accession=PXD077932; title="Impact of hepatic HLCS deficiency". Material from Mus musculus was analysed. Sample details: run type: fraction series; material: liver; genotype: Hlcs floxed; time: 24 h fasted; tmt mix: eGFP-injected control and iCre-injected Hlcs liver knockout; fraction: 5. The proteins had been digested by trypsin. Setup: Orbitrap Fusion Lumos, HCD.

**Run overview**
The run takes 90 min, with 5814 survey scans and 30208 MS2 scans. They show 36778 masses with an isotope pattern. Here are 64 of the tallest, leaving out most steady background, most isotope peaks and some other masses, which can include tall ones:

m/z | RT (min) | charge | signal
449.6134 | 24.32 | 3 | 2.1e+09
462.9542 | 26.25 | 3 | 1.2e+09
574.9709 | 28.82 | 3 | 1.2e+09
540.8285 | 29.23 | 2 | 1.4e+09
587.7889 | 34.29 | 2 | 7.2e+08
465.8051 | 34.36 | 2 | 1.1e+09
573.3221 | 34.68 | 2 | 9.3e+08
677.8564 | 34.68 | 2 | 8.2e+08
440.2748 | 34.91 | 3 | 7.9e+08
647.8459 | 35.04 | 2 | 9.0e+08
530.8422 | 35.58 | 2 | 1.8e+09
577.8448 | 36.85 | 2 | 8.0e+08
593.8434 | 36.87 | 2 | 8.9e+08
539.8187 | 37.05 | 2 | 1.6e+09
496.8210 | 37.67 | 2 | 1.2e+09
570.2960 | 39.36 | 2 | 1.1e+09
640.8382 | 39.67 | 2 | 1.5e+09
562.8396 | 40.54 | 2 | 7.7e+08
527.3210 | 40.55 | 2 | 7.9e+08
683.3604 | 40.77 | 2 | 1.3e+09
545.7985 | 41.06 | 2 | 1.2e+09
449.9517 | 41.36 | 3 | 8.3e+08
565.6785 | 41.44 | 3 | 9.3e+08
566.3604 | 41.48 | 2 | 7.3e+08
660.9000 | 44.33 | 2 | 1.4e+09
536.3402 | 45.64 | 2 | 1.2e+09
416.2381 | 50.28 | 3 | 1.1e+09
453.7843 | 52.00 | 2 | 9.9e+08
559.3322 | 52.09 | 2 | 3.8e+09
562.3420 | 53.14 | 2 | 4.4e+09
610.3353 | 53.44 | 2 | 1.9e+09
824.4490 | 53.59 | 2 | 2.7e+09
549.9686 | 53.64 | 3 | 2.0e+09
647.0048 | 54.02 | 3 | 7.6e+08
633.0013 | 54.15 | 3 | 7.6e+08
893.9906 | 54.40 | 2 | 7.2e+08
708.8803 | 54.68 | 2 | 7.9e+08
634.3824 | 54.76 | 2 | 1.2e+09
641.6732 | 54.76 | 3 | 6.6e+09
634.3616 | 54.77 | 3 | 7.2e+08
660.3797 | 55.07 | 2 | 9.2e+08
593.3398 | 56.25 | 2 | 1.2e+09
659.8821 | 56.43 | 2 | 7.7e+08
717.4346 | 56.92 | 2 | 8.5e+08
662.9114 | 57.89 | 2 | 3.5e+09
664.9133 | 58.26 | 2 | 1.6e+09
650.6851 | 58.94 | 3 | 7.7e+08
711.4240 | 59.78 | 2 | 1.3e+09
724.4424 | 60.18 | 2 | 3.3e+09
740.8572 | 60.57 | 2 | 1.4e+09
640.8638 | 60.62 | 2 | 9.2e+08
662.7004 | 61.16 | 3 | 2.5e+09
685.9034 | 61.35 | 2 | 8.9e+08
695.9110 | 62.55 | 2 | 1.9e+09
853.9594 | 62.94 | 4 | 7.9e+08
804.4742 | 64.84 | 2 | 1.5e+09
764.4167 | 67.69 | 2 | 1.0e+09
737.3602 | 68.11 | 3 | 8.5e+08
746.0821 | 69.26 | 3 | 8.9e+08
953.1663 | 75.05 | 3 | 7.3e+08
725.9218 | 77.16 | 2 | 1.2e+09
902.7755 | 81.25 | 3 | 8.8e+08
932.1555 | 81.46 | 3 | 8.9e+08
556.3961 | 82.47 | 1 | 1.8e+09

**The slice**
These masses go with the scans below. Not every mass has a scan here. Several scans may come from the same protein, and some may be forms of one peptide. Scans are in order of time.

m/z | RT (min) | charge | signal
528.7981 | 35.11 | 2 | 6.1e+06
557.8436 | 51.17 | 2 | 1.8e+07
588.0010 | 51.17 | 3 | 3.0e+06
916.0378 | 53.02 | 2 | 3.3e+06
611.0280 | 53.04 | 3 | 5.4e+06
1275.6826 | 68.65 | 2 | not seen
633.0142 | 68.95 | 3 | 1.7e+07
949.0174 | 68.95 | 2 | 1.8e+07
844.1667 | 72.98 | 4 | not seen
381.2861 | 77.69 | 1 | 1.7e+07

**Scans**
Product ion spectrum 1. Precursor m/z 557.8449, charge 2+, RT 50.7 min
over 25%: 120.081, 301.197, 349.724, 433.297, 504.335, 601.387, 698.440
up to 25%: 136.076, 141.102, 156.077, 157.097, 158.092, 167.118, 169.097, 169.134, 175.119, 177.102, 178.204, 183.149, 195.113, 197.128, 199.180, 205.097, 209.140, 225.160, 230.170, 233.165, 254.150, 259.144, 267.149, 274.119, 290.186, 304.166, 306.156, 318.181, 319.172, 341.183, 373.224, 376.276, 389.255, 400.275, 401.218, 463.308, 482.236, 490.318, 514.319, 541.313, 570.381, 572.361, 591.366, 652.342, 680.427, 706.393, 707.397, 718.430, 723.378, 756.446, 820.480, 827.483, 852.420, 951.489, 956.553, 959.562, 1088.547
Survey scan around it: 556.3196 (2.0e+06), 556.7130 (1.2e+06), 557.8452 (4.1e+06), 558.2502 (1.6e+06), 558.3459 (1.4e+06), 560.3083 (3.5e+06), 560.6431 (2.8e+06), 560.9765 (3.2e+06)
Peak assignments:
| m/z | ion |
|---|---|
| 376.276 | y_1 |
| 433.297 | y_2 |
| 504.335 | y_3 |
| 601.387 | y_4 |
| 301.197 | y_4²⁺ |
| 698.440 | y_5 |
| 349.724 | y_5²⁺ |
| 157.097 | b_2 |
| 304.166 | b_3 |
| 141.102 | internal PA-CO |
| 167.118 | internal PP-CO |
| 169.097 | internal PA |
| 177.102 | internal GF-CO |
| 195.113 | internal PP |
| 205.097 | internal GF |
| 318.181 | internal GFL |
| 120.081 | Imm-F |
| 230.170 | cleaved tag |
First choice: VGFLPPAGK(+229.16)
Chance of being right: 0.99

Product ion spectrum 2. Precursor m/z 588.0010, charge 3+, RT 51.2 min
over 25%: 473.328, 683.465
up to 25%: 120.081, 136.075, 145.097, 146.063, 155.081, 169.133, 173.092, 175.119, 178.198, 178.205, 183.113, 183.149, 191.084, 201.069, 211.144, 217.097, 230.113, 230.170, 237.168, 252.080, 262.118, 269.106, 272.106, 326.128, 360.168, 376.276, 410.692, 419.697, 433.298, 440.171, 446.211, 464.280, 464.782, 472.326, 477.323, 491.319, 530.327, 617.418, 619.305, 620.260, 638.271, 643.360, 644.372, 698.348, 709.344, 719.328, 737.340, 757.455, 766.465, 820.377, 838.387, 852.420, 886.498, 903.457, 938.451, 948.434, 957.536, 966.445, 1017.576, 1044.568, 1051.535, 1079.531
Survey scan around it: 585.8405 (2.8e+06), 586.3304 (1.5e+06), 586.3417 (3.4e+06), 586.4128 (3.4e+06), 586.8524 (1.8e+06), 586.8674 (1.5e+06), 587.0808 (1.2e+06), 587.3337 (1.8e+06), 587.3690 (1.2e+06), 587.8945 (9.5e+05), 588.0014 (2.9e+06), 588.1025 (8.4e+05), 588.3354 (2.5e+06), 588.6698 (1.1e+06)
Peak assignments:
| m/z | ion |
|---|---|
| 376.276 | y_1 |
| 473.328 | y_2 |
| 237.168 | y_2²⁺ |
| 683.465 | y_4 |
| 269.106 | b_2 |
| 326.128 | b_3 |
| 440.171 | b_5 |
| 638.271 | b_7 |
| 737.340 | b_8 |
| 838.387 | b_9 |
| 419.697 | b_9²⁺ |
| 966.445 | b_11 |
| 1079.531 | b_12 |
| 620.260 | b_7-H2O |
| 719.328 | b_8-H2O |
| 360.168 | b_8-H2O²⁺ |
| 820.377 | b_9-H2O |
| 410.692 | b_9-H2O²⁺ |
| 446.211 | b_10-H2O²⁺ |
| 948.434 | b_11-H2O |
| 709.344 | a_8 |
| 938.451 | a_11 |
| 1051.535 | a_12 |
| 145.097 | internal TA-CO |
| 155.081 | internal GP |
| 173.092 | internal TA |
| 183.149 | internal LP-CO |
| 211.144 | internal LP |
| 230.113 | internal TAG |
| 230.170 | cleaved tag |
First choice: MHGGGPTVTAGLPLPK(+229.16)
Chance of being right: 0.99

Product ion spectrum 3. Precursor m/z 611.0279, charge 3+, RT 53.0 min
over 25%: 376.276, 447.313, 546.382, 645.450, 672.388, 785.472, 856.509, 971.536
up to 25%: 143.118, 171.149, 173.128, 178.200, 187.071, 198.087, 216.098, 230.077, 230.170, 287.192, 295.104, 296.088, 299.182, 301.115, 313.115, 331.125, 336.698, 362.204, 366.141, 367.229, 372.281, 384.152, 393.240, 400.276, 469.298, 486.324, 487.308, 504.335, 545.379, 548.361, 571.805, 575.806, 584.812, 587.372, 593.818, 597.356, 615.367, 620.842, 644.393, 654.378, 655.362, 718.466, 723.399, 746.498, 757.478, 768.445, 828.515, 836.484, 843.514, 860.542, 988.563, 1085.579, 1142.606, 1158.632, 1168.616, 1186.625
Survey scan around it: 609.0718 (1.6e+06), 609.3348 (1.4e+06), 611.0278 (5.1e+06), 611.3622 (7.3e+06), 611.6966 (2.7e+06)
Peak assignments:
| m/z | ion |
|---|---|
| 376.276 | y_1 |
| 447.313 | y_2 |
| 546.382 | y_3 |
| 645.450 | y_4 |
| 746.498 | y_5 |
| 860.542 | y_6 |
| 287.192 | b_1 |
| 400.276 | b_2 |
| 487.308 | b_3 |
| 615.367 | b_4 |
| 672.388 | b_5 |
| 785.472 | b_6 |
| 856.509 | b_7 |
| 971.536 | b_8 |
| 1085.579 | b_9 |
| 1186.625 | b_10 |
| 843.514 | y_6-NH3 |
| 469.298 | b_3-H2O |
| 597.356 | b_4-H2O |
| 654.378 | b_5-H2O |
| 655.362 | b_5-NH3 |
| 768.445 | b_6-NH3 |
| 1168.616 | b_10-H2O |
| 372.281 | a_2 |
| 587.372 | a_4 |
| 644.393 | a_5 |
| 757.478 | a_6 |
| 828.515 | a_7 |
| 1158.632 | a_10 |
| 187.071 | internal AD |
| 198.087 | internal SQ-H2O |
| 216.098 | internal SQ |
| 230.077 | internal DN |
| 301.115 | internal ADN |
| 313.115 | internal DNT-H2O |
| 331.125 | internal DNT |
| 230.170 | cleaved tag |
First choice: (+229.16)-GISQGLADNTVVAK(+229.16)
Chance of being right: 0.99

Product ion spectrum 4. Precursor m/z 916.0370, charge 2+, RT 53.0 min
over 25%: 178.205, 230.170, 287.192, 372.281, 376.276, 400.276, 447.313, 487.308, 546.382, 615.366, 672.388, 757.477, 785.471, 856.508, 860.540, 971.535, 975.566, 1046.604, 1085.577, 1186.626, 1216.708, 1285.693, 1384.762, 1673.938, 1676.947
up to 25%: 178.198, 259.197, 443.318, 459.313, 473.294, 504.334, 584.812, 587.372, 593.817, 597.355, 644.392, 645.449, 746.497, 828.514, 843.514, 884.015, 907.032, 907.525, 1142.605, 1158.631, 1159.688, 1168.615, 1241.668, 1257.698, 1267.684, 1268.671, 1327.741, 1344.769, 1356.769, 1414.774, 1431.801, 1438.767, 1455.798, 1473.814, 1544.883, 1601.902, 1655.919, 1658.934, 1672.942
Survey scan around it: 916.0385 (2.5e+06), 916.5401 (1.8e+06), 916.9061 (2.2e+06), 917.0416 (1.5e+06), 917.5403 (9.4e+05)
Same neutral mass as scan 3, at another charge and at about the same time. Shared peaks include scan 3's b_9, b_10, y_1, y_2, y_3, y_4, y_5 and y_6.
Peak assignments:
| m/z | ion |
|---|---|
| 376.276 | y_1 |
| 447.313 | y_2 |
| 546.382 | y_3 |
| 645.449 | y_4 |
| 746.497 | y_5 |
| 860.540 | y_6 |
| 975.566 | y_7 |
| 1046.604 | y_8 |
| 1159.688 | y_9 |
| 1216.708 | y_10 |
| 1344.769 | y_11 |
| 1431.801 | y_12 |
| 1544.883 | y_13 |
| 287.192 | b_1 |
| 400.276 | b_2 |
| 487.308 | b_3 |
| 615.366 | b_4 |
| 672.388 | b_5 |
| 785.471 | b_6 |
| 856.508 | b_7 |
| 971.535 | b_8 |
| 1085.577 | b_9 |
| 1186.626 | b_10 |
| 1285.693 | b_11 |
| 1384.762 | b_12 |
| 1455.798 | b_13 |
| 843.514 | y_6-NH3 |
| 1327.741 | y_11-NH3 |
| 1414.774 | y_12-NH3 |
| 597.355 | b_4-H2O |
| 1168.615 | b_10-H2O |
| 1267.684 | b_11-H2O |
| 1268.671 | b_11-NH3 |
| 1438.767 | b_13-NH3 |
| 259.197 | a_1 |
| 372.281 | a_2 |
| 459.313 | a_3 |
| 587.372 | a_4 |
| 644.392 | a_5 |
| 757.477 | a_6 |
| 828.514 | a_7 |
| 1158.631 | a_10 |
| 1257.698 | a_11 |
| 1356.769 | a_12 |
| 907.032 | prec-H2O²⁺ |
| 907.525 | prec-NH3²⁺ |
| 230.170 | cleaved tag |
First choice: (+229.16)-GISQGLADNTVVAK(+229.16)
Chance of being right: 0.99

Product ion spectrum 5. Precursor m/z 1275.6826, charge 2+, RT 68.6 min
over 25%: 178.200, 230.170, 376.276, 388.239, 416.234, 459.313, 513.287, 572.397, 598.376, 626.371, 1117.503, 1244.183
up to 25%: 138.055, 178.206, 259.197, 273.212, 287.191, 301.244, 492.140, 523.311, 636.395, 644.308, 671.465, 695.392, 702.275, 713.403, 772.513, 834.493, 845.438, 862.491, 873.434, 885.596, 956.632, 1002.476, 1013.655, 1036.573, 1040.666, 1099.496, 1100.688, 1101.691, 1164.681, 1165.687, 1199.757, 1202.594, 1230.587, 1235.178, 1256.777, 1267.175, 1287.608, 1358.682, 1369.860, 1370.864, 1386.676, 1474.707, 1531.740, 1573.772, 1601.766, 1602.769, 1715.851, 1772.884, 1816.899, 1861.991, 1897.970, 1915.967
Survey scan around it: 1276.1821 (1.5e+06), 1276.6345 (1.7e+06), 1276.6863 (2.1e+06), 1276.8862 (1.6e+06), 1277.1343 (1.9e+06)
Peak assignments:
| m/z | ion |
|---|---|
| 376.276 | y_1 |
| 523.311 | y_2 |
| 636.395 | y_3 |
| 1164.681 | y_9 |
| 287.191 | b_1 |
| 416.234 | b_2 |
| 513.287 | b_3 |
| 626.371 | b_4 |
| 713.403 | b_5 |
| 873.434 | b_6 |
| 1002.476 | b_7 |
| 1117.503 | b_8 |
| 1230.587 | b_9 |
| 1287.608 | b_10 |
| 1386.676 | b_11 |
| 1601.766 | b_14 |
| 459.313 | y_2-CH4SO |
| 572.397 | y_3-CH4SO |
| 671.465 | y_4-CH4SO |
| 772.513 | y_5-CH4SO |
| 885.596 | y_6-CH4SO |
| 956.632 | y_7-CH4SO |
| 1013.655 | y_8-CH4SO |
| 1100.688 | y_9-CH4SO |
| 1199.757 | y_10-CH4SO |
| 1256.777 | y_11-CH4SO |
| 1369.860 | y_12-CH4SO |
| 695.392 | b_5-H2O |
| 1099.496 | b_8-H2O |
| 259.197 | a_1 |
| 388.239 | a_2 |
| 598.376 | a_4 |
| 845.438 | a_6 |
| 1202.594 | a_9 |
| 1358.682 | a_11 |
| 1573.772 | a_14 |
| 1267.175 | prec-NH3²⁺ |
| 492.140 | internal SC(+57.02)ED |
| 702.275 | internal PISC(+57.02)ED |
| 230.170 | cleaved tag |
| 1101.691 | y_9-CH4SO+i |
| 1165.687 | y_9+i |
| 1370.864 | y_12-CH4SO+i |
First choice: (+229.16)-GEPISC(+57.02)EDLGVSGALTVLM(+15.99)K(+229.16)
Chance of being right: 0.99

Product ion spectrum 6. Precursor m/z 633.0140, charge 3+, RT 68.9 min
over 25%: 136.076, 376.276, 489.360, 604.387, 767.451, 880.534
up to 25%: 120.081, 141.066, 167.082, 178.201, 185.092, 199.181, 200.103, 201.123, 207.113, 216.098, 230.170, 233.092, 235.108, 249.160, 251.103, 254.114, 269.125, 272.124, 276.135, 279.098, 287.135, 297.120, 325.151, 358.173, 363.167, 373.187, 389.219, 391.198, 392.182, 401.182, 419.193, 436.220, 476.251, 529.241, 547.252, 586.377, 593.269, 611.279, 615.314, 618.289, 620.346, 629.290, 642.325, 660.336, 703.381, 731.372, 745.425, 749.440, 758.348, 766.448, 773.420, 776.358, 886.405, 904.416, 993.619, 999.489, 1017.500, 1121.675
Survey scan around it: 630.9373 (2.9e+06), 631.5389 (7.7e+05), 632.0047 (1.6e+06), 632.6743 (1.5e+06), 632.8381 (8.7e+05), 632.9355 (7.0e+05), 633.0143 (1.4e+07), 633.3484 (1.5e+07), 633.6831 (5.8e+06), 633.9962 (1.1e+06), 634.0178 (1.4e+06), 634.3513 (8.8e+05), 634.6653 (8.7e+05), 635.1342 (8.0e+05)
Peak assignments:
| m/z | ion |
|---|---|
| 376.276 | y_1 |
| 489.360 | y_2 |
| 604.387 | y_3 |
| 767.451 | y_4 |
| 880.534 | y_5 |
| 993.619 | y_6 |
| 1121.675 | y_7 |
| 287.135 | b_3 |
| 358.173 | b_4 |
| 629.290 | b_7 |
| 776.358 | b_8 |
| 904.416 | b_9 |
| 1017.500 | b_10 |
| 586.377 | y_3-H2O |
| 749.440 | y_4-H2O |
| 141.066 | b_2-H2O |
| 269.125 | b_3-H2O |
| 611.279 | b_7-H2O |
| 758.348 | b_8-H2O |
| 886.405 | b_9-H2O |
| 999.489 | b_10-H2O |
| 167.082 | internal PS-H2O |
| 185.092 | internal PS |
| 200.103 | internal QA |
| 207.113 | internal SF-CO |
| 216.098 | internal SQ |
| 235.108 | internal SF |
| 251.103 | internal YD-CO |
| 254.114 | internal PSS-H2O |
| 272.124 | internal PSS |
| 276.135 | internal FQ |
| 279.098 | internal YD |
| 363.167 | internal SFQ |
| 389.219 | internal FQL |
| 392.182 | internal LYD |
| 419.193 | internal PSSF |
| 476.251 | internal SFQL |
| 547.252 | internal PSSFQ |
| 660.336 | internal PSSFQL |
| 120.081 | Imm-F |
| 136.076 | Imm-Y |
| 230.170 | cleaved tag |
First choice: ASQAPSSFQLLYDLK(+229.16)
Chance of being right: 0.99

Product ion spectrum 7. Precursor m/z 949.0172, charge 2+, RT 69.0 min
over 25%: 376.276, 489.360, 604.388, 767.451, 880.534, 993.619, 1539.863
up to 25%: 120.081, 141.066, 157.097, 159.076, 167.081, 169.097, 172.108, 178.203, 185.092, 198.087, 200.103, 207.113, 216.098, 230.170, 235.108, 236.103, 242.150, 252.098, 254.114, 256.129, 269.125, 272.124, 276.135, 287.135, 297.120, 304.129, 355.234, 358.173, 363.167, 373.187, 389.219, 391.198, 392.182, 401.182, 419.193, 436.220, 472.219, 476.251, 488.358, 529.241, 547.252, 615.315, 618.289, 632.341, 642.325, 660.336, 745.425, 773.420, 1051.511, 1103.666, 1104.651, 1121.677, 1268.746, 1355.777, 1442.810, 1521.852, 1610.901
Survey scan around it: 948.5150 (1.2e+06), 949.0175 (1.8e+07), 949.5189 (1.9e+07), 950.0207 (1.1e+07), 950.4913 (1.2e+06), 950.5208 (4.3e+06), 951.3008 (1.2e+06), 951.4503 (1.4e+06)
The same neutral mass as scan 6, in a different charge state and at about the same time. Recurring here: scan 6's b_4, y_1, y_2, y_3, y_4, y_5, y_6 and y_7.
Peak assignments:
| m/z | ion |
|---|---|
| 376.276 | y_1 |
| 489.360 | y_2 |
| 604.388 | y_3 |
| 767.451 | y_4 |
| 880.534 | y_5 |
| 993.619 | y_6 |
| 1121.677 | y_7 |
| 1268.746 | y_8 |
| 1355.777 | y_9 |
| 1442.810 | y_10 |
| 1539.863 | y_11 |
| 1610.901 | y_12 |
| 159.076 | b_2 |
| 287.135 | b_3 |
| 358.173 | b_4 |
| 1103.666 | y_7-H2O |
| 1104.651 | y_7-NH3 |
| 1521.852 | y_11-H2O |
| 141.066 | b_2-H2O |
| 269.125 | b_3-H2O |
| 157.097 | internal PS-CO |
| 167.081 | internal PS-H2O |
| 169.097 | internal AP |
| 172.108 | internal QA-CO |
| 185.092 | internal PS |
| 198.087 | internal SQ-H2O |
| 200.103 | internal QA |
| 207.113 | internal SF-CO |
| 216.098 | internal SQ |
| 235.108 | internal SF |
| 242.150 | internal QL |
| 254.114 | internal PSS-H2O |
| 256.129 | internal APS |
| 272.124 | internal PSS |
| 276.135 | internal FQ |
| 355.234 | internal QLL |
| 363.167 | internal SFQ |
| 389.219 | internal FQL |
| 392.182 | internal LYD |
| 419.193 | internal PSSF |
| 476.251 | internal SFQL |
| 547.252 | internal PSSFQ |
| 660.336 | internal PSSFQL |
| 120.081 | Imm-F |
| 230.170 | cleaved tag |
First choice: ASQAPSSFQLLYDLK(+229.16)
Chance of being right: 0.99

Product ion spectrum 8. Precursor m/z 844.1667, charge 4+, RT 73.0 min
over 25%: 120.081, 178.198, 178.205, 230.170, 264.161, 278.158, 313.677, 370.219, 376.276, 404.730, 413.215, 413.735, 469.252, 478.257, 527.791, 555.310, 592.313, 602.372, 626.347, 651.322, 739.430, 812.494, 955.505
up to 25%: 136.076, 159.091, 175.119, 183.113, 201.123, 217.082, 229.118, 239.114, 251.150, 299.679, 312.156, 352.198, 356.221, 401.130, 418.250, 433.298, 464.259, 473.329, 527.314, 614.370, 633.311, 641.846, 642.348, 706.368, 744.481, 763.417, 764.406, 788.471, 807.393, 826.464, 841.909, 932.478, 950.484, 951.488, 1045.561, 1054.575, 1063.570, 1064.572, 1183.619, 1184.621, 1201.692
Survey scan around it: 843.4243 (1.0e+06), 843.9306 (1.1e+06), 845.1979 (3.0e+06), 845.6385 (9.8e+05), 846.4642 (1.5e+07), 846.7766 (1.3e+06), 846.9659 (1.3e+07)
Peak assignments:
| m/z | ion |
|---|---|
| 413.215 | y_4 |
| 651.322 | y_6 |
| 764.406 | y_7 |
| 950.484 | y_8 |
| 1063.570 | y_9 |
| 418.250 | b_2 |
| 555.310 | b_3 |
| 278.158 | b_3²⁺ |
| 626.347 | b_4 |
| 313.677 | b_4²⁺ |
| 739.430 | b_5 |
| 370.219 | b_5²⁺ |
| 826.464 | b_6 |
| 413.735 | b_6²⁺ |
| 955.505 | b_7 |
| 478.257 | b_7²⁺ |
| 1054.575 | b_8 |
| 527.791 | b_8²⁺ |
| 1183.619 | b_9 |
| 592.313 | b_9²⁺ |
| 641.846 | b_10²⁺ |
| 706.368 | b_11²⁺ |
| 807.393 | b_13²⁺ |
| 633.311 | y_6-H2O |
| 932.478 | y_8-H2O |
| 1045.561 | y_9-H2O |
| 404.730 | b_6-H2O²⁺ |
| 469.252 | b_7-H2O²⁺ |
| 841.909 | b_14-H2O²⁺ |
| 527.314 | a_3 |
| 183.113 | internal LS-H2O |
| 201.123 | internal LS |
| 217.082 | internal SE |
| 229.118 | internal EV |
| 239.114 | internal TH |
| 251.150 | internal LH |
| 352.198 | internal LHT |
| 120.081 | Imm-F |
| 159.091 | Imm-W |
| 230.170 | cleaved tag |
| 642.348 | b_10²⁺+i |
| 951.488 | y_8+i |
| 1064.572 | y_9+i |
| 1184.621 | b_9+i |
First choice: (+229.16)-STHALSEVEVESDSFM(+15.99)NTVLWLHTHLGS via the M+2 peak
Chance of being right: 0.98

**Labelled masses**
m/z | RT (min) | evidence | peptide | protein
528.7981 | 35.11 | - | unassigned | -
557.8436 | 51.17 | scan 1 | VGFLPPAGK(+229.16) | Apeh
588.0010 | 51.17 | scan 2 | MHGGGPTVTAGLPLPK(+229.16) | Mthfd1
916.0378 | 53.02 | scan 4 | (+229.16)-GISQGLADNTVVAK(+229.16) | Tars1
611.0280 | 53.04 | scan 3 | (+229.16)-GISQGLADNTVVAK(+229.16) | Tars1
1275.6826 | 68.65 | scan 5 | (+229.16)-GEPISC(+57.02)EDLGVSGALTVLM(+15.99)K(+229.16) | Mthfd1
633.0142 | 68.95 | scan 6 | ASQAPSSFQLLYDLK(+229.16) | Mthfd1
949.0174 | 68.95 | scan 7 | ASQAPSSFQLLYDLK(+229.16) | Mthfd1
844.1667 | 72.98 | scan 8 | (+229.16)-STHALSEVEVESDSFM(+15.99)NTVLWLHTHLGS via the M+2 peak | Apeh
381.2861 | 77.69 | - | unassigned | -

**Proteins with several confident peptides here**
- Scans 1 and 8: 2 peptides of Acylamino-acid-releasing enzyme (Apeh, Q8R146). These scans cover residues 435-443 and 705-732 of its 732 residues.
- Scans 2, 5, 6 and 7: 3 peptides of C-1-tetrahydrofolate synthase, cytoplasmic (Mthfd1, Q922D8). These scans cover residues 597-616, 706-721 and 805-819 of its 935 residues.